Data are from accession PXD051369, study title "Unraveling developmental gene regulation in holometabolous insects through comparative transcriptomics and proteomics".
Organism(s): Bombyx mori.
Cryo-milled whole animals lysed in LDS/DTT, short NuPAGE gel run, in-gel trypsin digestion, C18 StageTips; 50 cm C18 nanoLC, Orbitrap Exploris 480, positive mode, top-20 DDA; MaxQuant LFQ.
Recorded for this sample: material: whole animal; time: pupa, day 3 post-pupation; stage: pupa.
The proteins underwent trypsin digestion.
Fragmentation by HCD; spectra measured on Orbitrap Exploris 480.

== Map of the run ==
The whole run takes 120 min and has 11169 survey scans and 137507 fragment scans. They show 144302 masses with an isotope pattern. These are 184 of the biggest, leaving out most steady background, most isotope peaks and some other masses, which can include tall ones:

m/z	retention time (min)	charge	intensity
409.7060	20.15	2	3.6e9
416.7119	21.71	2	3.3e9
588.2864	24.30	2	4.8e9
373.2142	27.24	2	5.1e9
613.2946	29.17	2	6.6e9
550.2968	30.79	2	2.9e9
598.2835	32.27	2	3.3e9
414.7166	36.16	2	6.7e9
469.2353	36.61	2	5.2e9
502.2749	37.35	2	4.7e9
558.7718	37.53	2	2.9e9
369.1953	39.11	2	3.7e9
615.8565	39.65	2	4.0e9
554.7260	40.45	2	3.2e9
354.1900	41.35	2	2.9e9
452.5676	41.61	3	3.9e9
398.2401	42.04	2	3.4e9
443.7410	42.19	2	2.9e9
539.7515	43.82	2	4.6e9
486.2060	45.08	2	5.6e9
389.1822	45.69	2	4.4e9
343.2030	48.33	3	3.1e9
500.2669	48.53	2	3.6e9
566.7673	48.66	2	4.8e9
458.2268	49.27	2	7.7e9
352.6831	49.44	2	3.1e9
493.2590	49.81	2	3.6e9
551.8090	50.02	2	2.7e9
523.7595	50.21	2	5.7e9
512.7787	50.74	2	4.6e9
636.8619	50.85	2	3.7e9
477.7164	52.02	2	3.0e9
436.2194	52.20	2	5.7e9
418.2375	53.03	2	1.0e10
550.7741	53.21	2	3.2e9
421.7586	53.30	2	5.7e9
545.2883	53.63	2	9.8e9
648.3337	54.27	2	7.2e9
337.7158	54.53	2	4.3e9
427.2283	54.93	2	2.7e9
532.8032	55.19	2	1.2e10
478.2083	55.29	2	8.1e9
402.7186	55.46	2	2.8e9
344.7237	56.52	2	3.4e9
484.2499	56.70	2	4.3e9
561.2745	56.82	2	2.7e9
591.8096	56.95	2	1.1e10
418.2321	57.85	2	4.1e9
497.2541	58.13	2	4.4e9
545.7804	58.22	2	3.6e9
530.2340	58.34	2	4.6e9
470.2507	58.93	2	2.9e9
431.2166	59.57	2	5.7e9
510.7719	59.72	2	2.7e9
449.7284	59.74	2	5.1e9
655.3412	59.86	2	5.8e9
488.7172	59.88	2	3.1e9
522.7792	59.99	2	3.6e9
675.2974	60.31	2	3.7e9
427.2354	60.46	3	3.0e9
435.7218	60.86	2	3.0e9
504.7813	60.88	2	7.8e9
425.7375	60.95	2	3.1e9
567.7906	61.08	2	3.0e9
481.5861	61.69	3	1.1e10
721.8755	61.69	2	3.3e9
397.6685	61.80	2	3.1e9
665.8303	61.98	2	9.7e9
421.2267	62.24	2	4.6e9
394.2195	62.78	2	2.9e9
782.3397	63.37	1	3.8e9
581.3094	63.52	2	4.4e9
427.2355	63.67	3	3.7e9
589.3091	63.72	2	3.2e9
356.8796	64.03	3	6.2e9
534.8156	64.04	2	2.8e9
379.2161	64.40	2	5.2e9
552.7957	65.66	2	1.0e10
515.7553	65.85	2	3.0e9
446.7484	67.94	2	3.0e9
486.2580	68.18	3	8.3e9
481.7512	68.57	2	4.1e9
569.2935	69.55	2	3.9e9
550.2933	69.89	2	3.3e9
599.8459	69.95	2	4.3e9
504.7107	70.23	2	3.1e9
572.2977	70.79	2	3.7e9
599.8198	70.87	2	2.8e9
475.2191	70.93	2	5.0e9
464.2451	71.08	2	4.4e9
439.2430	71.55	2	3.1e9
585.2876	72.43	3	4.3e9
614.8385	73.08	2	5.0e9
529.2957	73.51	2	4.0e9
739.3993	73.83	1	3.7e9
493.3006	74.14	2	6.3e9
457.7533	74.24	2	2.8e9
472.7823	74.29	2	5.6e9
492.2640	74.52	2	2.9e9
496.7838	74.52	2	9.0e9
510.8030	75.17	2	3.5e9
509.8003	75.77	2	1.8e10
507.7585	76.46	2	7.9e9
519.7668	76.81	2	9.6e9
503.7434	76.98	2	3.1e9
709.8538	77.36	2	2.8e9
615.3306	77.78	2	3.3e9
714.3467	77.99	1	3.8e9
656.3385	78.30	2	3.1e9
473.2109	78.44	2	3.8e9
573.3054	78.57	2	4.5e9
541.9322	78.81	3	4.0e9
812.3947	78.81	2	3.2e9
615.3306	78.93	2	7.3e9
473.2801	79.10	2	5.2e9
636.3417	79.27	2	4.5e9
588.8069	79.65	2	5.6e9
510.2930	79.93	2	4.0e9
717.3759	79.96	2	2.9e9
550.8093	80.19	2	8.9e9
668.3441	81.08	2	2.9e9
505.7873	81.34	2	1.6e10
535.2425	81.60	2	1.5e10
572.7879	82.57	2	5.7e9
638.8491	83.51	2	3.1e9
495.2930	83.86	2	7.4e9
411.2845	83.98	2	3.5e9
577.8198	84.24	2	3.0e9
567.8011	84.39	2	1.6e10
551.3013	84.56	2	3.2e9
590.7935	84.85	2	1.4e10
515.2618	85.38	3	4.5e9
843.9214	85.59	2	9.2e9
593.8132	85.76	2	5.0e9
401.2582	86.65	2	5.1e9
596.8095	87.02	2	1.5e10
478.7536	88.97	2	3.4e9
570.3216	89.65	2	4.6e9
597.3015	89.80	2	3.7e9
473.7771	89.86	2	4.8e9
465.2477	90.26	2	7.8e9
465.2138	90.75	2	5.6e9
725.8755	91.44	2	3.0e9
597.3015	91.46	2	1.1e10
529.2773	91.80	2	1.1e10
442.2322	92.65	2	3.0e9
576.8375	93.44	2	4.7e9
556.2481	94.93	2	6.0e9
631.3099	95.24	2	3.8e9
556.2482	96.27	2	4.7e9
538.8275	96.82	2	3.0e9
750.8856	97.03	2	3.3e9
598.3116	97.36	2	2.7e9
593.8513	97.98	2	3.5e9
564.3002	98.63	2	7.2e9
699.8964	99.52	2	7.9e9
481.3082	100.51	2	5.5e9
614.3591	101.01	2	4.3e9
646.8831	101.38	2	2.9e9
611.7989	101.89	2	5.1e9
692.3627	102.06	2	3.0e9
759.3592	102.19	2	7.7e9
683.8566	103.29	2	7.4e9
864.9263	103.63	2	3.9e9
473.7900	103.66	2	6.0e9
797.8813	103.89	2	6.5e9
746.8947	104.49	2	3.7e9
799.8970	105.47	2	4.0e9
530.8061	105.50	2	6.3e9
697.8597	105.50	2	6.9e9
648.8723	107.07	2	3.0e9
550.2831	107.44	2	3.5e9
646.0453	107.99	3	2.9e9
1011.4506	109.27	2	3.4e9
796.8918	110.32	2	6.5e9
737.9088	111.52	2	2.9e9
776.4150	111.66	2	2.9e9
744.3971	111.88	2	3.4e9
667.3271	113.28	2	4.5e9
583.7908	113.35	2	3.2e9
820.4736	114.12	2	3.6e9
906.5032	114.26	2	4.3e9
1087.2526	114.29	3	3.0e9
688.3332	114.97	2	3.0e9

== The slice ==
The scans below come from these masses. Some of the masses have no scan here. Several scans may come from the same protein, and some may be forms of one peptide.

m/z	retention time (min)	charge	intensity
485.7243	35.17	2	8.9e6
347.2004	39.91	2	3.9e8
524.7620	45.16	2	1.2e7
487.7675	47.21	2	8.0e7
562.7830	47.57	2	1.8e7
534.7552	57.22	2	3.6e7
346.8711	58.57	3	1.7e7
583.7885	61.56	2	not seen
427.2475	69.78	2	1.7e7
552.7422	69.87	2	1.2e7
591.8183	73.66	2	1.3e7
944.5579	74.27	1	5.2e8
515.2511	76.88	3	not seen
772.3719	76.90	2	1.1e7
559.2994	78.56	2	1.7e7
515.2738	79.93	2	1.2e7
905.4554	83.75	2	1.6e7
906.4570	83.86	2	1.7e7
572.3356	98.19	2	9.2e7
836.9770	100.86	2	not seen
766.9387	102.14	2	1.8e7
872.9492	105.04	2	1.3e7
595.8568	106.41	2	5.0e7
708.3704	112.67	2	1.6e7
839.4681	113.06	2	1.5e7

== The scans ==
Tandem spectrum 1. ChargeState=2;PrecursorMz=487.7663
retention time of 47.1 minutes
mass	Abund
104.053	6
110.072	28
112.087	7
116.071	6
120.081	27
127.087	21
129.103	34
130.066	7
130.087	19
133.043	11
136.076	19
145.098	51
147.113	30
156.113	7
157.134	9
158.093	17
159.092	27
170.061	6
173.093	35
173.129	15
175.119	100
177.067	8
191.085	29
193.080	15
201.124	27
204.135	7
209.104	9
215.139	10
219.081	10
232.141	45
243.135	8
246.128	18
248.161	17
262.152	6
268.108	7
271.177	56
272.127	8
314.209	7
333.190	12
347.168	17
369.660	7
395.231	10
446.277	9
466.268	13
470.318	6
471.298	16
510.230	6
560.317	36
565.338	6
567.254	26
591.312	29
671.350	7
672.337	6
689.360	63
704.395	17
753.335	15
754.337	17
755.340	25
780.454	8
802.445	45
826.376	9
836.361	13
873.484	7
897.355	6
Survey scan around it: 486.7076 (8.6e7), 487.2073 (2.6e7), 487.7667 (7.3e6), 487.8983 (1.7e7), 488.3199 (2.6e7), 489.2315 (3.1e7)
Explained peaks: y1 +R at 175.119, y2 +S at 262.152, y3 +A at 333.190, y4 +L at 446.277, y5 +N at 560.317, y6 +E at 689.360, y7 +I at 802.445, y8 +A at 873.484, b2 +TA at 173.093, y1-17 at 158.093, y6-18 at 671.350, y6-17 at 672.337, a2 at 145.098, immonium R-17 at 112.087
Proposed sequence: TAIENLASR
Confidence: very strong
From: CAAX prenyl protease (101739205, A0A8R2AMI0)

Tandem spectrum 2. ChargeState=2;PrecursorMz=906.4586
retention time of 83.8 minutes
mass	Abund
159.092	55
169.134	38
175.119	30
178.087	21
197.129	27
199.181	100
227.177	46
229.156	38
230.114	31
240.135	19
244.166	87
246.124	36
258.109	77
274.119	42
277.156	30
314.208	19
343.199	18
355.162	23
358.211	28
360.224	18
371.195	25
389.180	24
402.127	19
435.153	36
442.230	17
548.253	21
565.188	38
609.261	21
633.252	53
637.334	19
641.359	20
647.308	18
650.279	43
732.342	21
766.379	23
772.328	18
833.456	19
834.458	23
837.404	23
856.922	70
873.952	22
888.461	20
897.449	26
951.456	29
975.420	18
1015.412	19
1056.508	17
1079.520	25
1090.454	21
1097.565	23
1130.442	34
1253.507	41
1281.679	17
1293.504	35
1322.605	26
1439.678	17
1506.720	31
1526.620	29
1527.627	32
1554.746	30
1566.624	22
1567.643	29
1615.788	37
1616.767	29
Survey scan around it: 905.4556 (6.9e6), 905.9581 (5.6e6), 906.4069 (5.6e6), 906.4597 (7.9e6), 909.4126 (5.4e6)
Explained peaks: y2 +PK at 244.166, y3 +N at 358.211, y7 at 833.456, b2-17 at 240.135, b3-17 at 355.162, y7 iso1 at 834.458
Proposed sequence: KQDTDEFLTFVQNPK at M+2
Confidence: weak
From: Enoyl-CoA delta isomerase 1, mitochondrial (A0A8R2M0Q1), if the peptide is right

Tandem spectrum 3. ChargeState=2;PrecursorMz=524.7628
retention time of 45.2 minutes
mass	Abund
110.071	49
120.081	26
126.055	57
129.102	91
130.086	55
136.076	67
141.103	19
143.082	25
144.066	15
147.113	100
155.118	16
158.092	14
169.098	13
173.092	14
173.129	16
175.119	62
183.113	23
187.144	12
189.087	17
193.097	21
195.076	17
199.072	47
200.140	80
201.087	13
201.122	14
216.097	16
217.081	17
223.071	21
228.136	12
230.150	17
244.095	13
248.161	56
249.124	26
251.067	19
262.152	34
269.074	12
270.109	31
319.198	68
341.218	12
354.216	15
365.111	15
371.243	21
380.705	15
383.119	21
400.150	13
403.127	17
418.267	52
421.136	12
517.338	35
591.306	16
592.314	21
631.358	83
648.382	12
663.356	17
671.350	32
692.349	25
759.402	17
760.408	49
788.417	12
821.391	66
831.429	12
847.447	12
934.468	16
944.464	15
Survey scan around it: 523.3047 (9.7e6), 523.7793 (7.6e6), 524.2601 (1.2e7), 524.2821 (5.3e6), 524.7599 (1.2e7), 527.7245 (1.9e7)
Explained peaks: y1 +R at 175.119, y6 at 692.349, y7 +E at 821.391, y8 +I at 934.468, b2 +NI at 228.136, y1-17 at 158.092, a2 at 200.140, immonium F at 120.081
Proposed sequence: NIEQNAFGR
Confidence: moderate
From: Adenosylhomocysteinase (A0A8R2DQJ6), if the peptide is right

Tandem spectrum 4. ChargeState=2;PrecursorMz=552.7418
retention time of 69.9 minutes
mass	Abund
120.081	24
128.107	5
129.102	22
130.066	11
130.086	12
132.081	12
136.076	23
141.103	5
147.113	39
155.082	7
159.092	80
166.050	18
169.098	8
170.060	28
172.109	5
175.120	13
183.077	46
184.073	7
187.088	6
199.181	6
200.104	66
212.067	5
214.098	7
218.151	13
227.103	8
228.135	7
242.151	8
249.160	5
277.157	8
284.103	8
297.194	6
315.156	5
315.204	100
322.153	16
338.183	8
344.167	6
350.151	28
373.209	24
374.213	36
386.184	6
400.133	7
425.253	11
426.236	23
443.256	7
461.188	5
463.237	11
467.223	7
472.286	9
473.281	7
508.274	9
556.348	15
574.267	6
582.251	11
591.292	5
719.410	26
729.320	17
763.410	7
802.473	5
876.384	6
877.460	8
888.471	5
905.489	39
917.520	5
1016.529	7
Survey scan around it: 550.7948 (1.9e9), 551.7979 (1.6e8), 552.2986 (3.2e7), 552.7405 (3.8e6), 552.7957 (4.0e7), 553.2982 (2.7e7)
Explained peaks: y1 +R at 175.120, y2 +Y at 338.183, y3 +E at 467.223, y4 +D at 582.251, y5 +F at 729.320, y6 +F at 876.384, b2-17 at 212.067, immonium F at 120.081, immonium Y at 136.076
Proposed sequence: NNFFDEYR
Confidence: strong
From: Ribosomal protein S6 kinase (100529213, A0A8R2GCS7)
Another precursor seems to contribute: AQWYLQPAK/2 at m/z 552.80, with y1 at 147.113, b2 at 200.104, y2 at 218.151, y3 at 315.204, b3 at 386.184, y5 at 556.348, y6 at 719.410, y7 at 905.489

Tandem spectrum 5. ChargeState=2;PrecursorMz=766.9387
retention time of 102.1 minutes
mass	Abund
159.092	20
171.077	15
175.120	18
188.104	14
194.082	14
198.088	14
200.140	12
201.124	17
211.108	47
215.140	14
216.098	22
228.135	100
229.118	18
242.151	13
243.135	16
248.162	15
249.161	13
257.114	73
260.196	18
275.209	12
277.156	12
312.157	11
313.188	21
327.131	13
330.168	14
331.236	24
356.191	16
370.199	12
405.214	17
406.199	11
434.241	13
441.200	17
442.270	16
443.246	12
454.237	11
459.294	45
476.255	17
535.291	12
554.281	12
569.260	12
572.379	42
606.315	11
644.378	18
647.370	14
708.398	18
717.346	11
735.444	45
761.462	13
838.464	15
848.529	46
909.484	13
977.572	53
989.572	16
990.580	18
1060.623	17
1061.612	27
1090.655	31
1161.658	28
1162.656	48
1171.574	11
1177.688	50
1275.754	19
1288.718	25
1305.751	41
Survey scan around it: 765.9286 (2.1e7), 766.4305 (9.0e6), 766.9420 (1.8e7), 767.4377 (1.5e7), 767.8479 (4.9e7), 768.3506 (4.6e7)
Explained peaks: y2 +LK at 260.196, y3 +A at 331.236, y4 +Q at 459.294, y5 +I at 572.379, y6 +Y at 735.444, y7 +L at 848.529, y8 +E at 977.572, y9 +L at 1090.655, y10 +S at 1177.688, y11 +Q at 1305.751, b2 +VQ at 228.135, b3 +Q at 356.191, y4-17 at 442.270, y11-17 at 1288.718, y11-18(2+) at 644.378, y12-18(2+) at 708.398, b2-17 at 211.108, a2 at 200.140, int QS-28 at 188.104, int QS-18 at 198.088, int SL at 201.124, int LE-28 at 215.140, int QS at 216.098, int IQ at 242.151, int LE at 243.135, int LY-28 at 249.161, int LY at 277.156, int SLE-18 at 312.157, int IQA at 313.188, int SLE at 330.168, int YIQ at 405.214, int ELY at 406.199, int YIQA at 476.255
Proposed sequence: VQQSLELYIQALK
Confidence: very strong
From: Enoyl-CoA delta isomerase 1, mitochondrial (A0A8R2M0Q1)

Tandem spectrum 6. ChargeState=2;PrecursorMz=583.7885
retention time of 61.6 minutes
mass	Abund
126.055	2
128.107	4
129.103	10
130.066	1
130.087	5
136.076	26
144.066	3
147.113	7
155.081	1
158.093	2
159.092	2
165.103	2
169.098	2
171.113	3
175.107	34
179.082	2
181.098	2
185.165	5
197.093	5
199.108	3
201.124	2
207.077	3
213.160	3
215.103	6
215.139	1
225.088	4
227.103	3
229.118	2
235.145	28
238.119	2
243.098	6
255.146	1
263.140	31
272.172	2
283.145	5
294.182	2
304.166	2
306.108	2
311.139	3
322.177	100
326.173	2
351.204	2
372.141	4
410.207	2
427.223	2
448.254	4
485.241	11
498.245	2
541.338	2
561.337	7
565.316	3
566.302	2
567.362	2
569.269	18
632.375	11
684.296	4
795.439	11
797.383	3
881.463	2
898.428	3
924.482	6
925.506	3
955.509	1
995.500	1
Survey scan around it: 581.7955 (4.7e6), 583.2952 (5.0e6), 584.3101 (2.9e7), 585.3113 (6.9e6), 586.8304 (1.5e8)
Explained peaks: y4 at 448.254, y5 +L at 561.337, y6 +A at 632.375, y7 +Y at 795.439, y8 +E at 924.482, b2 +[Acetyl]-EA at 243.098, b3 +E at 372.141, y1-17 at 158.093, b2-18 at 225.088, a1 at 144.066, a2 at 215.103, immonium Y at 136.076
Proposed sequence: [Acetyl]-EAEYALTTAR
Confidence: strong
From: Enoyl-CoA delta isomerase 1, mitochondrial (A0A8R2M0Q1)

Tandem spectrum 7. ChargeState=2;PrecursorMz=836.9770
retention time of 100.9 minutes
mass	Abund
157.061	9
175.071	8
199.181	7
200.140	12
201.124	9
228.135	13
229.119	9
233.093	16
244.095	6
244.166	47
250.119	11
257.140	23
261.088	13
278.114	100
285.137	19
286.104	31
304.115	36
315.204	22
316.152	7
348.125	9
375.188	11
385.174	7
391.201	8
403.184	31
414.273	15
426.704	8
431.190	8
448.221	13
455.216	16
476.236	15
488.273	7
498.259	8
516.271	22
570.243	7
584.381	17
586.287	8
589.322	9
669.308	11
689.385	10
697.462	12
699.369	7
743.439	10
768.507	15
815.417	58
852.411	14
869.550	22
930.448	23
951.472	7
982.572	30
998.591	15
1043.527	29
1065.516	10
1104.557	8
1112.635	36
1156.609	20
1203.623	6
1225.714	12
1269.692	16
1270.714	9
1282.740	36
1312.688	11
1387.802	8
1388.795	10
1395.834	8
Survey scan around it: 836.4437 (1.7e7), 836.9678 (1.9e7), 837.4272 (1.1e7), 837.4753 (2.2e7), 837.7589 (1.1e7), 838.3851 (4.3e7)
Explained peaks: y2 +PK at 244.166, y3 +A at 315.204, y4 +V at 414.273, y6 +GI at 584.381, y7 +L at 697.462, y8 +A at 768.507, y9 +T at 869.550, y10 +E at 998.591, y11 +N at 1112.635, y12 +L at 1225.714, y13 +G at 1282.740, y14 +I at 1395.834, b2 +YN at 278.114, b3 +I at 391.201, b4 +G at 448.221, b2-17 at 261.088, b4-17 at 431.190, a2 at 250.119
Proposed sequence: YNIGLNETALGIVAPK
Confidence: strong
From: Enoyl-CoA delta isomerase 1, mitochondrial (A0A8R2M0Q1)

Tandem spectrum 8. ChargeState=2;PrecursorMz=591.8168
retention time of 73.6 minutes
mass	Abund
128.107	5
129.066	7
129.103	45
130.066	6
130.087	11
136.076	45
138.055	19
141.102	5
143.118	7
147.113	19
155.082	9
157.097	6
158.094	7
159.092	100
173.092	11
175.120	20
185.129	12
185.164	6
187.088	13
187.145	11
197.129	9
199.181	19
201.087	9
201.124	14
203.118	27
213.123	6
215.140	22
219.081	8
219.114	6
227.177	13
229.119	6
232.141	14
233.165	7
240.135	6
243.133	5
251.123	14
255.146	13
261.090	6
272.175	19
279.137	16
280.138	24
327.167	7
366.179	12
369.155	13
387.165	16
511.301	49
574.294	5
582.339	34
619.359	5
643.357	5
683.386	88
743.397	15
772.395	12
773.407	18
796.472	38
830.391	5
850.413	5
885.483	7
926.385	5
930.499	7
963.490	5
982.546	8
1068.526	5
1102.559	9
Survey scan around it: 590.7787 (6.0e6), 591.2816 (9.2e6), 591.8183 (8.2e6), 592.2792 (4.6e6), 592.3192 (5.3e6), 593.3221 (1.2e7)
Explained peaks: y1 +R at 175.120, y2 +P at 272.175, y5 +PAA at 511.301, y6 +A at 582.339, y7 +T at 683.386, y8 +L at 796.472, y9 +W at 982.546, b2 +EA at 201.087, b3 +W at 387.165, y1-17 at 158.094, y2-17 at 255.146, b3-18 at 369.155, a2 at 173.092, int LT-28 at 187.145, int LT-18 at 197.129, int LT at 215.140, int APA at 240.135, immonium W at 159.092
Proposed sequence: EAWLTAPAAPR
Confidence: very strong
From: Ribosomal protein S6 kinase (100529213, A0A8R2GCS7)

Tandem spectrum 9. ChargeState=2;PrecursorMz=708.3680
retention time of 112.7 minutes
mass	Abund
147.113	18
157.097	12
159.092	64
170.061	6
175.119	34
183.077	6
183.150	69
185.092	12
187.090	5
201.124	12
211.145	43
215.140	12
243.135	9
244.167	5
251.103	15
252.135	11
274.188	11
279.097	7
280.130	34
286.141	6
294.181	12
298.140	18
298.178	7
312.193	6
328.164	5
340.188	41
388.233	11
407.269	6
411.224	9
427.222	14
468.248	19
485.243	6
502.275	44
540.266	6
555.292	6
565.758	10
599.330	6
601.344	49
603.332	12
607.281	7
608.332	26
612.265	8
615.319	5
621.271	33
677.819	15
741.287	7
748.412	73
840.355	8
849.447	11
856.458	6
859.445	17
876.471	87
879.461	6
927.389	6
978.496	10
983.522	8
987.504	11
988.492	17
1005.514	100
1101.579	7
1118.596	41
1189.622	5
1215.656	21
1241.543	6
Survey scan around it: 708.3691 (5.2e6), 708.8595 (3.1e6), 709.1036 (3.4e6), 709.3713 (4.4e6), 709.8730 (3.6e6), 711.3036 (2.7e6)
Explained peaks: y1 +R at 175.119, y2 +V at 274.188, y3 +N at 388.233, y4 +N at 502.275, y5 +V at 601.344, y6 +F at 748.412, y7 +Q at 876.471, y8 +E at 1005.514, y9 +L at 1118.596, y10 +P at 1215.656, y10(2+) at 608.332, b3 +[Acetyl]-ASP at 298.140, b4 +L at 411.224, b5 +E at 540.266, y4-17 at 485.243, y7-17 at 859.445, y8-18 at 987.504, y8-17 at 988.492, y9-17 at 1101.579, y10-18(2+) at 599.330, b2-18 at 183.077, b3-18 at 280.130, int SP-28 at 157.097, int PL-28 at 183.150, int SP at 185.092, int PL at 211.145, int LE-28 at 215.140, int LE at 243.135, int SPL at 298.178, int VNN at 328.164, int PLE at 340.188, int SPLE at 427.222, int PLEQ at 468.248, int PLEQF at 615.319
Proposed sequence: [Acetyl]-ASPLEQFVNNVR
Confidence: very strong
From: COP9 signalosome complex subunit 3 (101742891, A0A8R2AN87)

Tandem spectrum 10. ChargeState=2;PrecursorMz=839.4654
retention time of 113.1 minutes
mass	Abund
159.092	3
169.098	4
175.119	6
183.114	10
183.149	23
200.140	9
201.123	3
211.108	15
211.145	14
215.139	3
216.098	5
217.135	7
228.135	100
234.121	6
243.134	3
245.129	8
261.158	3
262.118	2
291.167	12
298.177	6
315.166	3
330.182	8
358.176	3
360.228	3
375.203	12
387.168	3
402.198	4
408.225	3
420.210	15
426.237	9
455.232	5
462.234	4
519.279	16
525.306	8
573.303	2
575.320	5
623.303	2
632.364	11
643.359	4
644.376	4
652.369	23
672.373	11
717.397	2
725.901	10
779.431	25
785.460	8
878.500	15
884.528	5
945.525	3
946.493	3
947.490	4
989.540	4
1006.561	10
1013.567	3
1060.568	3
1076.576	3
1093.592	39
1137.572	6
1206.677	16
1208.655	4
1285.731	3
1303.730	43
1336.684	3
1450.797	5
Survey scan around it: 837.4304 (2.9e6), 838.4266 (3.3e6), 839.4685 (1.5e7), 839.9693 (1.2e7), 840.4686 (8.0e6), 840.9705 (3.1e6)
Explained peaks: y3 +GSK at 291.167, y4 +E at 420.210, y5 +V at 519.279, y6 +I at 632.364, y7 +F at 779.431, y8 +V at 878.500, y9 +Q at 1006.561, y10 +S at 1093.592, y11 +L at 1206.677, y12 +P at 1303.730, y12(2+) at 652.369, y13 +F at 1450.797, y13(2+) at 725.901, b2 +LN at 228.135, b3 +F at 375.203, b6 +PLS at 672.373, y4-18 at 402.198, y9-17 at 989.540, y12-18(2+) at 643.359, b2-17 at 211.108, b3-17 at 358.176, b4-17 at 455.232, a2 at 200.140, a6 at 644.376, int LS-18 at 183.114, int PL-28 at 183.149, int LS at 201.123, int PL at 211.145, int SQ at 216.098, int FP-28 at 217.135, int FP at 245.129, int FI at 261.158, int NF at 262.118, int PLS at 298.177, int SQV at 315.166, int VFI at 360.228, int PLSQ at 426.237, int SQVF at 462.234, int PLSQV at 525.306
Proposed sequence: LNFPLSQVFIVEGSK
Confidence: very strong
From: CAAX prenyl protease (101739205, A0A8R2AMI0)

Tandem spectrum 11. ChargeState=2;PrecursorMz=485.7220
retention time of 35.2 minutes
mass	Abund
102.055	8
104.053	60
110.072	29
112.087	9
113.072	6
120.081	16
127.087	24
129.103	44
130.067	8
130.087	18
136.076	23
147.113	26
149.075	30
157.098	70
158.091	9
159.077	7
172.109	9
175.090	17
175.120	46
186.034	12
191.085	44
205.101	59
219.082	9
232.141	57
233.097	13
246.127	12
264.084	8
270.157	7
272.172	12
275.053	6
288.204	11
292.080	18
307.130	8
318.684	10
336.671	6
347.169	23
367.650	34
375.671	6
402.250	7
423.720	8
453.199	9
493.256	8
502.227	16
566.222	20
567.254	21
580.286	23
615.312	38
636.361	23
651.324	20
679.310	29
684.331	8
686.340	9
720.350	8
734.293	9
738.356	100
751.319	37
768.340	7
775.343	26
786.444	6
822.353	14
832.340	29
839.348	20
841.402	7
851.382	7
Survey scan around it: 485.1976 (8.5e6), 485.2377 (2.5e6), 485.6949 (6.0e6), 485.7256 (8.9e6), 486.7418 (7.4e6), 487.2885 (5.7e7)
Explained peaks: y1 +R at 175.120, y4 +GNF at 493.256, y5 +S at 580.286, y6 +A at 651.324, y7 +S at 738.356, b2 +TM at 233.097, y1-17 at 158.091, y7-18 at 720.350, y8-18 at 851.382, a2 at 205.101, immonium M at 104.053, immonium R-17 at 112.087, immonium F at 120.081
Proposed sequence: TMSASGNFR
Confidence: strong
From: COP9 signalosome complex subunit 3 (101742891, A0A8R2AN87)

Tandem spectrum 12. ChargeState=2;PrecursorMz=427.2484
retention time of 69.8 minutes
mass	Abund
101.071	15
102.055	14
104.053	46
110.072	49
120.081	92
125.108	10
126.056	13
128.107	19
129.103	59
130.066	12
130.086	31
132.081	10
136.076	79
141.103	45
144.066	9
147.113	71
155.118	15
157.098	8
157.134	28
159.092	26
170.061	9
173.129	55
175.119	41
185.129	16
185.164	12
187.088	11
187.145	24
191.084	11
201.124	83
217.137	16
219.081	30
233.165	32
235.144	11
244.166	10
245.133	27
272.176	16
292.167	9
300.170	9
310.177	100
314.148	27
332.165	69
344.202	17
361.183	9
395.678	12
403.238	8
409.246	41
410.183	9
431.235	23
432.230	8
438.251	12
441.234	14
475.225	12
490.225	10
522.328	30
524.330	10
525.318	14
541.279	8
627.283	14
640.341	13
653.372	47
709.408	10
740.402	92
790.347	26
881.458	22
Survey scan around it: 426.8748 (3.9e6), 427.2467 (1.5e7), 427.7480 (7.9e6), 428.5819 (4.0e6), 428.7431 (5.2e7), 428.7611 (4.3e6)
Explained peaks: y1 +K at 147.113, y2 +Y at 310.177, y3 +V at 409.246, y4 +L at 522.328, y5 +M at 653.372, y6 +S at 740.402, b2 +LS at 201.124, b3 +M at 332.165, y1-18 at 129.103, y1-17 at 130.086, y2-18 at 292.167, a2 at 173.129, int SM-28 at 191.084, int ML-28 at 217.137, int SM at 219.081, int ML at 245.133, int MLV at 344.202, int SMLV at 431.235, immonium M at 104.053, immonium Y at 136.076
Proposed sequence: LSMLVYK
Confidence: very strong
From: Transmembrane protein 179 (101743928, A0A8R2C5S7)

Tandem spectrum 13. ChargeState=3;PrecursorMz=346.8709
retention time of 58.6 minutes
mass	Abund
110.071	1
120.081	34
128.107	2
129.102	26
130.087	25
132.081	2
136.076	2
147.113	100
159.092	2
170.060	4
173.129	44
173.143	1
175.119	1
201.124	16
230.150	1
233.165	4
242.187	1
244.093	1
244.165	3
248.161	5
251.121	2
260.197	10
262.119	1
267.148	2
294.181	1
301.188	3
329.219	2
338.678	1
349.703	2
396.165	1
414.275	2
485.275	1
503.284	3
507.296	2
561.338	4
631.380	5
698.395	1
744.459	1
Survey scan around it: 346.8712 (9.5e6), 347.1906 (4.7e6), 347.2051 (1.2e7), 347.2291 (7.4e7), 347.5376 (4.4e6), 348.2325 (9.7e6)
Explained peaks: y1 +K at 147.113, y2 +I at 260.197, y4 +DQ at 503.284, y5 +K at 631.380, y6 +I at 744.459, y1-18 at 129.102, y1-17 at 130.087, y2-18 at 242.187, y4-18 at 485.275, a2 at 267.148, int DQ at 244.093, immonium F at 120.081
Proposed sequence: FFIKDQIK
Confidence: very strong
From: CAAX prenyl protease (101739205, A0A8R2AMI0)
Another precursor seems to contribute: VLEHFLGPK/3 at m/z 347.20, with y2 at 244.165, y3 at 301.188, y4 at 414.275, y5 at 561.338, y6 at 698.395

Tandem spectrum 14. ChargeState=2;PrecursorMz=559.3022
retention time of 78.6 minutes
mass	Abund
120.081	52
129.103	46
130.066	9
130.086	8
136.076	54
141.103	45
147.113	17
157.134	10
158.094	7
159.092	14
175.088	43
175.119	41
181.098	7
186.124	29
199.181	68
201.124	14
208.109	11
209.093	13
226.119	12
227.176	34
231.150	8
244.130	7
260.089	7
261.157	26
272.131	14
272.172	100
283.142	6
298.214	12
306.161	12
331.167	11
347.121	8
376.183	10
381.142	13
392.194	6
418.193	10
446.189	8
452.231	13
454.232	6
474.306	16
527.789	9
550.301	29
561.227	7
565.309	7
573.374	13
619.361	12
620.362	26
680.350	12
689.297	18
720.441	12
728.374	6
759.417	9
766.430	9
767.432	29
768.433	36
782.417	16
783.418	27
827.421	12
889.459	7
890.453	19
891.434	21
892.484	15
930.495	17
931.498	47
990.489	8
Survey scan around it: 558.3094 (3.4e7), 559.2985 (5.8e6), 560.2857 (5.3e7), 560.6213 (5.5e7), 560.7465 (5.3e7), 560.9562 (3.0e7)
Explained peaks: y1 +R at 175.119, y4 +LSV at 474.306, y5 +V at 573.374, y6 +F at 720.441, y8 +GD at 892.484, b2 +QP at 226.119, b3 +G at 283.142, y1-17 at 158.094, b2-18 at 208.109, b2-17 at 209.093, b4-17 at 381.142, prec-18(2+) at 550.301, immonium F at 120.081
Proposed sequence: QPGDFVLSVR
Confidence: very strong
From: protein-tyrosine-phosphatase (A0A8R2G8R3)

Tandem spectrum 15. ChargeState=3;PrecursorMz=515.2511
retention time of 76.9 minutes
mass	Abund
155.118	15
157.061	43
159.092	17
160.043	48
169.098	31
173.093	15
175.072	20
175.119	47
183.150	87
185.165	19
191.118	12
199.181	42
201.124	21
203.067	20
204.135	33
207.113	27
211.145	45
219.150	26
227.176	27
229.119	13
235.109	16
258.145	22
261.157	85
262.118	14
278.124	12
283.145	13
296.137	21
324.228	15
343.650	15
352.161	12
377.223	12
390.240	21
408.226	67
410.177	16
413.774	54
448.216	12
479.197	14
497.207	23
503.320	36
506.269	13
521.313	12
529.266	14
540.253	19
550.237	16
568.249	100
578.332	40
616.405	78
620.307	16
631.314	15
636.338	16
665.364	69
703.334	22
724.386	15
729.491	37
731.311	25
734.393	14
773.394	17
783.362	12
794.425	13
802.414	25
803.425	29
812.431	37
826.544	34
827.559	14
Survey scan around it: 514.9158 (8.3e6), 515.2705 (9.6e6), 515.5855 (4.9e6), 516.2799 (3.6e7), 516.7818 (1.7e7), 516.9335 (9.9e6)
Explained peaks: y2 +GK at 204.135, y3 +G at 261.157, y4 +F at 408.226, y5 +L at 521.313, y6 +G at 578.332, y7 +S at 665.364, y8 +F at 812.431, b3 +SAH at 296.137, b5 +SN at 497.207, b6 +A at 568.249, b7 +Y at 731.311, y8-18 at 794.425, b3-18 at 278.124, b5-18 at 479.197, b6-18 at 550.237, a6 at 540.253, int SGL at 258.145, int FGG at 262.118, int AHSN at 410.177
Proposed sequence: SAHSNAYFSGLFGGK at M+1
Confidence: very strong
From: CAAX prenyl protease (101739205, A0A8R2AMI0)

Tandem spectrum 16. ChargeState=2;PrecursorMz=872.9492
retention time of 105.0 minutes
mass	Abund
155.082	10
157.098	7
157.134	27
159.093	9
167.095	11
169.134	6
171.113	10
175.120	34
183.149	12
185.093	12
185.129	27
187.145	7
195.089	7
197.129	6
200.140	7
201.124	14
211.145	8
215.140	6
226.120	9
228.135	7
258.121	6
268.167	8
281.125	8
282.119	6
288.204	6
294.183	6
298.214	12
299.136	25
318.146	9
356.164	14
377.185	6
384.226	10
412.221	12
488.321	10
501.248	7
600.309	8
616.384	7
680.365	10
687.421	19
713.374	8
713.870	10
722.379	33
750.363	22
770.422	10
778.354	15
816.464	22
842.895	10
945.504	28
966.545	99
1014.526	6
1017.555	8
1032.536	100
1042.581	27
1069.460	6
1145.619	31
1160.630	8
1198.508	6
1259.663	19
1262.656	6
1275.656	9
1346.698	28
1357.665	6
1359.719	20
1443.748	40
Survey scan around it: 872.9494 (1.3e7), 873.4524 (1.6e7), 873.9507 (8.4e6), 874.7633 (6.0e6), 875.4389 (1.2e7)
Explained peaks: y1 +R at 175.120, y2 +L at 288.204, y4 +SL at 488.321, y5 +Q at 616.384, y6 +A at 687.421, y7 +E at 816.464, y8 +E at 945.504, y9 +S at 1032.536, y10 +L at 1145.619, y11 +N at 1259.663, y12 +S at 1346.698, y13 +P at 1443.748, y13(2+) at 722.379, b2 +LG at 171.113, b7 at 713.374, y9-18 at 1014.526, y13-17(2+) at 713.870, int PS-28 at 157.098, int PS at 185.093, int NL-28 at 200.140, int LS at 201.124, int NL at 228.135, int PSN-18 at 281.125, int PSN at 299.136, int PSNL at 412.221
Proposed sequence: LGMPSNLSEEAQSLLR
Confidence: very strong
From: Ribosomal protein S6 kinase (100529213, A0A8R2GCS7)

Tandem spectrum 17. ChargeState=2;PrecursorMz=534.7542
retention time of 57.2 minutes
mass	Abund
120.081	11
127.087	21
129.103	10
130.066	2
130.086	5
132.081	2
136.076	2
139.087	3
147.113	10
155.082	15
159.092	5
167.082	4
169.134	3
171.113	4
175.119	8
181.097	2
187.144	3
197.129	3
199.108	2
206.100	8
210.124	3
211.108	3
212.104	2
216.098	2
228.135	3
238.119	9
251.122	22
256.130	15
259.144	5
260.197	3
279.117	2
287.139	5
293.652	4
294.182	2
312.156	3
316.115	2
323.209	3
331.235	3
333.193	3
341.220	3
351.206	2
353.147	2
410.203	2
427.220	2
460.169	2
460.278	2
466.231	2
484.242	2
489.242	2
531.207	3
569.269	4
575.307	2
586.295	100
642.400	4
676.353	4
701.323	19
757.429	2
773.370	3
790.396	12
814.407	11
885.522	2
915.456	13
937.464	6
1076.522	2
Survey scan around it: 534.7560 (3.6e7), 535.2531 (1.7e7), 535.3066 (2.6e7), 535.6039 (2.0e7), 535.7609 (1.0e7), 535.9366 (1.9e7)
Explained peaks: y1 +K at 147.113, y2 +L at 260.197, y3 +A at 331.235, y4 +E at 460.278, y5 +D at 575.307, y6 +T at 676.353, y7 +N at 790.396, y8 +F at 937.464, b2 +MF at 279.117, y1-18 at 129.103, y1-17 at 130.086, y7-17 at 773.370, a2 at 251.122, int DEA at 316.115, int NTDE at 460.169, immonium F at 120.081
Proposed sequence: MFNTDEALK
Confidence: very strong
From: Enoyl-CoA delta isomerase 1, mitochondrial (A0A8R2M0Q1)

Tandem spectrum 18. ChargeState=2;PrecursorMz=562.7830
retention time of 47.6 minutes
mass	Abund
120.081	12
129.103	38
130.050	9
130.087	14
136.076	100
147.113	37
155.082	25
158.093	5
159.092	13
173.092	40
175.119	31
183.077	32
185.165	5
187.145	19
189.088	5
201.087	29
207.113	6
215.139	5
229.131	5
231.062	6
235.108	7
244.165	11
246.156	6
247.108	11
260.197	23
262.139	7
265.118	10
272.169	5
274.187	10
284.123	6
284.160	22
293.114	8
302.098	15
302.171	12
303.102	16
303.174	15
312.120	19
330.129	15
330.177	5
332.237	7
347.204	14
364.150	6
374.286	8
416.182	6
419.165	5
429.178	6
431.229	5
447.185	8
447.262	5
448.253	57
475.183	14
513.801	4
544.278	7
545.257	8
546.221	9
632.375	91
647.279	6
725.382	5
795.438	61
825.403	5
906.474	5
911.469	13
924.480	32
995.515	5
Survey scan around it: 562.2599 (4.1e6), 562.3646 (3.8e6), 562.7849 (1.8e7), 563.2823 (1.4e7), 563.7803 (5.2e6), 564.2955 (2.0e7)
Against scan 6, the neutral mass is about 42.01 Da lighter. The peaks in common include scan 6's y4, y6, y7 and y8. Moved by the same mass: that scan's b2 to 201.087, b3 to 330.129.
Explained peaks: y1 +R at 175.119, y2 +A at 246.156, y3 +T at 347.204, y4 +T at 448.253, y6 +AL at 632.375, y7 +Y at 795.438, y8 +E at 924.480, y9 +A at 995.515, b2 +EA at 201.087, b3 +E at 330.129, y1-17 at 158.093, y2-17 at 229.131, y3-17 at 330.177, y4-17 at 431.229, y5-18(2+) at 272.169, y8-18 at 906.474, b2-18 at 183.077, b3-18 at 312.120, b4-18 at 475.183, b5-18 at 546.221, a2 at 173.092, int LT-28 at 187.145, int YA-28 at 207.113, int LT at 215.139, int YA at 235.108, int EY-28 at 265.118, int EY at 293.114, int AEY at 364.150, immonium Y at 136.076
Proposed sequence: EAEYALTTAR
Confidence: very strong
From: Enoyl-CoA delta isomerase 1, mitochondrial (A0A8R2M0Q1)

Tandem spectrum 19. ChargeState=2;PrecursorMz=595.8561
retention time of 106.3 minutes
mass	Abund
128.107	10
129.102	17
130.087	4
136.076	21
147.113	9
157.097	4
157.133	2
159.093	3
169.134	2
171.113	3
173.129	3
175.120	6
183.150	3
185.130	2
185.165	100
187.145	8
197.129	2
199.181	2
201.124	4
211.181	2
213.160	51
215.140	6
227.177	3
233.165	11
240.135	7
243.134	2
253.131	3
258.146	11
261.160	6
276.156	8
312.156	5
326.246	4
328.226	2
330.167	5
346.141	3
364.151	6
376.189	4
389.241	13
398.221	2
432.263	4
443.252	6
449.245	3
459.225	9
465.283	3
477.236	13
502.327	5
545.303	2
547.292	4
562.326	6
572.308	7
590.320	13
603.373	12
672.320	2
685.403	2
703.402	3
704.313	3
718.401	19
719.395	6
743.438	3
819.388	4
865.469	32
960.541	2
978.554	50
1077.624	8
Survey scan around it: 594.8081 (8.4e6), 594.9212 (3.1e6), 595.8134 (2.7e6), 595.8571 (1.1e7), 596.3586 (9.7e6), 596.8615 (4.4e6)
Explained peaks: y1 +K at 147.113, y2 +E at 276.156, y3 +I at 389.241, y4 +L at 502.327, y5 +T at 603.373, y6 +D at 718.401, y7 +F at 865.469, y8 +L at 978.554, y9 +V at 1077.624, b2 +IV at 213.160, b3 +L at 326.246, y1-18 at 129.102, y1-17 at 130.087, y2-18 at 258.146, y8-18 at 960.541, a2 at 185.165, int TL-28 at 187.145, int TL-18 at 197.129, int LI-28 at 199.181, int TL at 215.140, int LI at 227.177, int LF-28 at 233.165, int IE at 243.134, int LF at 261.160, int DTL-18 at 312.156, int TLI at 328.226, int DTL at 330.167, int FDT-18 at 346.141, int FDT at 364.151, int LFD at 376.189, int DTLI at 443.252, int LFDT at 477.236
Proposed sequence: IVLFDTLIEK
Confidence: very strong
From: CAAX prenyl protease (101739205, A0A8R2AMI0)

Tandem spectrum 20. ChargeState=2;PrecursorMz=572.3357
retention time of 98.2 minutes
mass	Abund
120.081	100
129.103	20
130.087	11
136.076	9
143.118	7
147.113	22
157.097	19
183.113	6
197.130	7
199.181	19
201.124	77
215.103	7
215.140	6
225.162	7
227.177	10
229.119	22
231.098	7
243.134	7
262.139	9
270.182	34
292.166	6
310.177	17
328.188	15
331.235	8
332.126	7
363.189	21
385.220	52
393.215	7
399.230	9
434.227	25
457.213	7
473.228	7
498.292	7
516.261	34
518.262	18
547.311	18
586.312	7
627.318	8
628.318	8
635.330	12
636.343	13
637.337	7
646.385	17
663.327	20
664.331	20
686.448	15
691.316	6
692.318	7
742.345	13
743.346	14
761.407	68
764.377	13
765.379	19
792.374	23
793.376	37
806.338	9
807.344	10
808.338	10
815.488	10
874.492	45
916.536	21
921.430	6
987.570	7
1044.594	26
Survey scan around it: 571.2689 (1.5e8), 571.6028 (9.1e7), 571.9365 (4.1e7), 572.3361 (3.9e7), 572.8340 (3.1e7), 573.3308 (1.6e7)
Explained peaks: y1 +K at 147.113, y2 +D at 262.139, y3 +T at 363.189, y4 +A at 434.227, y5 +L at 547.311, y6 +V at 646.385, y7 +D at 761.407, y8 +I at 874.492, y9 +L at 987.570, y10 +G at 1044.594, b2 +VG at 157.097, b3 +L at 270.182, b5 +ID at 498.292, y1-17 at 130.087, a2 at 129.103, int IDV at 328.188
Proposed sequence: VGLIDVLATDK
Confidence: very strong
From: Enoyl-CoA delta isomerase 1, mitochondrial (A0A8R2M0Q1)
Another precursor seems to contribute: RLDMFELDSFM[Oxidation]YK/3 at m/z 570.93, with y2 at 310.177, b3 at 385.220, y3 at 457.213, b4 at 516.261, b5 at 663.327, y5 at 691.316, b6 at 792.374, y6 at 806.338

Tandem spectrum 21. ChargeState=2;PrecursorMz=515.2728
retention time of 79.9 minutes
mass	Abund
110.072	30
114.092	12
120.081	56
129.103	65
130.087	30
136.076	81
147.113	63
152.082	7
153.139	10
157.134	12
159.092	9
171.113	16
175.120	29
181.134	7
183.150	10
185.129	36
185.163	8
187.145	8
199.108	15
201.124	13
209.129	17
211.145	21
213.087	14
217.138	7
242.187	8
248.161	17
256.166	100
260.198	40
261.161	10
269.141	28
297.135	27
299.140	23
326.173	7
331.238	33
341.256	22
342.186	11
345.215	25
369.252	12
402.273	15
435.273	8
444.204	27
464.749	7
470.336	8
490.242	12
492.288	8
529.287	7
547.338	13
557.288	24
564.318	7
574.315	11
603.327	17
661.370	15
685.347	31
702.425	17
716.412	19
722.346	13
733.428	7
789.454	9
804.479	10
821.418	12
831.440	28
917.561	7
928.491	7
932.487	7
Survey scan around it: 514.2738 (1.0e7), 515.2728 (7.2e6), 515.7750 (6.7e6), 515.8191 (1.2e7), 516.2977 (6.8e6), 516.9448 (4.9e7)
Explained peaks: y1 +R at 175.120, y3 +WE at 490.242, y4 +L at 603.327, y5 +L at 716.412, y6 +D at 831.440, y7 +P at 928.491, y7(2+) at 464.749, b2 +TP at 199.108, a2 at 171.113, immonium W at 159.092
Proposed sequence: TPDLLWER
Confidence: strong
From: Adenosylhomocysteinase (A0A8R2DQJ6)

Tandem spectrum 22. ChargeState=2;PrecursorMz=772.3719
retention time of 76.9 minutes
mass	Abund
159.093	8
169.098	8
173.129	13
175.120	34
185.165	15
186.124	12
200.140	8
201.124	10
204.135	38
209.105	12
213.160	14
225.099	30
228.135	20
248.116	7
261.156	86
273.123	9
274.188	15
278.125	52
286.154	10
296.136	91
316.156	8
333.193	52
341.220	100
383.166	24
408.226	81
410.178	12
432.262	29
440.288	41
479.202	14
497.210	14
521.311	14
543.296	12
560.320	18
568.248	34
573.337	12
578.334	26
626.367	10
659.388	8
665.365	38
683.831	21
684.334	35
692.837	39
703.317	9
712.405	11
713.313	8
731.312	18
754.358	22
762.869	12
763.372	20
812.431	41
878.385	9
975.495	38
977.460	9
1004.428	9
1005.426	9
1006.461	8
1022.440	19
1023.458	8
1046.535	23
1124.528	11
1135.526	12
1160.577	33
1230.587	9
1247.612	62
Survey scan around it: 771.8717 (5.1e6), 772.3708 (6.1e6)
Explained peaks: y2 +GK at 204.135, y3 +G at 261.156, y4 +F at 408.226, y5 +L at 521.311, y6 +G at 578.334, y7 +S at 665.365, y8 +F at 812.431, y9 +Y at 975.495, y10 +A at 1046.535, y11 +N at 1160.577, y12 +S at 1247.612, y13(2+) +H at 692.837, b3 +SAH at 296.136, b4 +S at 383.166, b5 +N at 497.210, b6 +A at 568.248, b7 +Y at 731.312, b8 +F at 878.385, b10 +SG at 1022.440, b11 +L at 1135.526, y2-18 at 186.124, y12-17 at 1230.587, y13-18(2+) at 683.831, b3-18 at 278.125, b5-18 at 479.202, b10-18 at 1004.428, a7 at 703.317, prec-18(2+) at 762.869, int AH at 209.105, int HS at 225.099, int SNA at 273.123, int AHSN at 410.178, y13-18(2+) iso1 at 684.334, prec-18(2+) iso1 at 763.372, b10-18 iso1 at 1005.426
Proposed sequence: SAHSNAYFSGLFGGK at M+1
Confidence: very strong
From: CAAX prenyl protease (101739205, A0A8R2AMI0)

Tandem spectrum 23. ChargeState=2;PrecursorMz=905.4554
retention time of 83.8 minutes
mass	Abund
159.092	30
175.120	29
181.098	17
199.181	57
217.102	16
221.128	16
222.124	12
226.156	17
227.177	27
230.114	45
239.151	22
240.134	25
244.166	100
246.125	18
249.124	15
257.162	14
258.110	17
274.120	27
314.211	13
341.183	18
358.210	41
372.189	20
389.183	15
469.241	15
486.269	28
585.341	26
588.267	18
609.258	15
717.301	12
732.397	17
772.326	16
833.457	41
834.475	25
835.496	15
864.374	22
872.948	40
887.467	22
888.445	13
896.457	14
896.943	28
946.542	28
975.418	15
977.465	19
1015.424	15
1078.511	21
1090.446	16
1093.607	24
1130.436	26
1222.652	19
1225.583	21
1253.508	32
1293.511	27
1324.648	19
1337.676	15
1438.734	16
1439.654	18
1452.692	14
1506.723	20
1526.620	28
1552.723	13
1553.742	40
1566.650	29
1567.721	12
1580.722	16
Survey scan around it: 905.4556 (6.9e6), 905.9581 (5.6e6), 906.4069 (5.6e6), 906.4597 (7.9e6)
Explained peaks: y2 +PK at 244.166, y3 +N at 358.210, y4 +Q at 486.269, y5 +V at 585.341, y6 +F at 732.397, y7 +T at 833.457, y8 +L at 946.542, y9 +F at 1093.607, y10 +E at 1222.652, y11 +D at 1337.676, y12 +T at 1438.734, y13 +D at 1553.742, b2 +KQ at 257.162, b3 +D at 372.189, b5 +TD at 588.267, b6 +E at 717.301, b7 +F at 864.374, b8 +L at 977.465, b9 +T at 1078.511, b10 +F at 1225.583, b11 +V at 1324.648, b12 +Q at 1452.692, y2-18 at 226.156, y3-17 at 341.183, y4-17 at 469.241, b2-18 at 239.151, b2-17 at 240.134, prec-18(2+) at 896.457, prec-17(2+) at 896.943, int TF-28 at 221.128, int TF at 249.124
Proposed sequence: KQDTDEFLTFVQNPK
Confidence: very strong
From: Enoyl-CoA delta isomerase 1, mitochondrial (A0A8R2M0Q1)

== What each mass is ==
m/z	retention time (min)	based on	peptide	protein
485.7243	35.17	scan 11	TMSASGNFR	COP9 signalosome complex subunit 3 (A0A8R2AN87)
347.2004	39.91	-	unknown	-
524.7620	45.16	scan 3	NIEQNAFGR (uncertain)	Adenosylhomocysteinase (A0A8R2DQJ6), if the peptide is right
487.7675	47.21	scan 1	TAIENLASR	CAAX prenyl protease (A0A8R2AMI0)
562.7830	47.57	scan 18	EAEYALTTAR	Enoyl-CoA delta isomerase 1, mitochondrial (A0A8R2M0Q1)
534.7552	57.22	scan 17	MFNTDEALK	Enoyl-CoA delta isomerase 1, mitochondrial (A0A8R2M0Q1)
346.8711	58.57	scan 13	FFIKDQIK	CAAX prenyl protease (A0A8R2AMI0)
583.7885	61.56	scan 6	[Acetyl]-EAEYALTTAR	Enoyl-CoA delta isomerase 1, mitochondrial (A0A8R2M0Q1)
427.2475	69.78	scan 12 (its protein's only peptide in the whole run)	LSMLVYK	Transmembrane protein 179 (A0A8R2C5S7) (rests on one peptide)
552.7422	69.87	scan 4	NNFFDEYR	Ribosomal protein S6 kinase (A0A8R2GCS7)
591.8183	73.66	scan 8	EAWLTAPAAPR	Ribosomal protein S6 kinase (A0A8R2GCS7)
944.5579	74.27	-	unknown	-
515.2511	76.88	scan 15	SAHSNAYFSGLFGGK at M+1	CAAX prenyl protease (A0A8R2AMI0)
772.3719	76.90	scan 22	SAHSNAYFSGLFGGK at M+1	CAAX prenyl protease (A0A8R2AMI0)
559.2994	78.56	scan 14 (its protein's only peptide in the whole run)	QPGDFVLSVR	protein-tyrosine-phosphatase (A0A8R2G8R3) (rests on one peptide)
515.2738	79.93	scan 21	TPDLLWER	Adenosylhomocysteinase (A0A8R2DQJ6)
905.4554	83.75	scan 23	KQDTDEFLTFVQNPK	Enoyl-CoA delta isomerase 1, mitochondrial (A0A8R2M0Q1)
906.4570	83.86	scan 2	KQDTDEFLTFVQNPK at M+2 (uncertain)	Enoyl-CoA delta isomerase 1, mitochondrial (A0A8R2M0Q1), if the peptide is right
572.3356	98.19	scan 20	VGLIDVLATDK	Enoyl-CoA delta isomerase 1, mitochondrial (A0A8R2M0Q1)
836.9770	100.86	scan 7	YNIGLNETALGIVAPK	Enoyl-CoA delta isomerase 1, mitochondrial (A0A8R2M0Q1)
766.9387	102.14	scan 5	VQQSLELYIQALK	Enoyl-CoA delta isomerase 1, mitochondrial (A0A8R2M0Q1)
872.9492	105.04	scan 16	LGMPSNLSEEAQSLLR	Ribosomal protein S6 kinase (A0A8R2GCS7)
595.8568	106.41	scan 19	IVLFDTLIEK	CAAX prenyl protease (A0A8R2AMI0)
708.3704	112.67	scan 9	[Acetyl]-ASPLEQFVNNVR	COP9 signalosome complex subunit 3 (A0A8R2AN87)
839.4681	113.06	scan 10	LNFPLSQVFIVEGSK	CAAX prenyl protease (A0A8R2AMI0)

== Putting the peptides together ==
- Scans 1, 10, 13, 15, 19 and 22: 5 peptides of CAAX prenyl protease (101739205, A0A8R2AMI0). These scans cover residues 151-158, 225-248, 250-264 and 266-275 of its 442 residues.
- Scans 4, 8 and 16: 3 peptides of Ribosomal protein S6 kinase (100529213, A0A8R2GCS7). These scans cover residues 295-310, 438-445 and 698-708 of its 769 residues.
- Scans 5, 6, 7, 17, 18, 20 and 23: 6 peptides of Enoyl-CoA delta isomerase 1, mitochondrial (A0A8R2M0Q1). These scans cover residues 151-166, 180-209 and 251-278 of its 283 residues. Scan 2 may belong here too.
- Scans 9 and 11: 2 peptides of COP9 signalosome complex subunit 3 (101742891, A0A8R2AN87). These scans cover residues 2-22 of its 423 residues.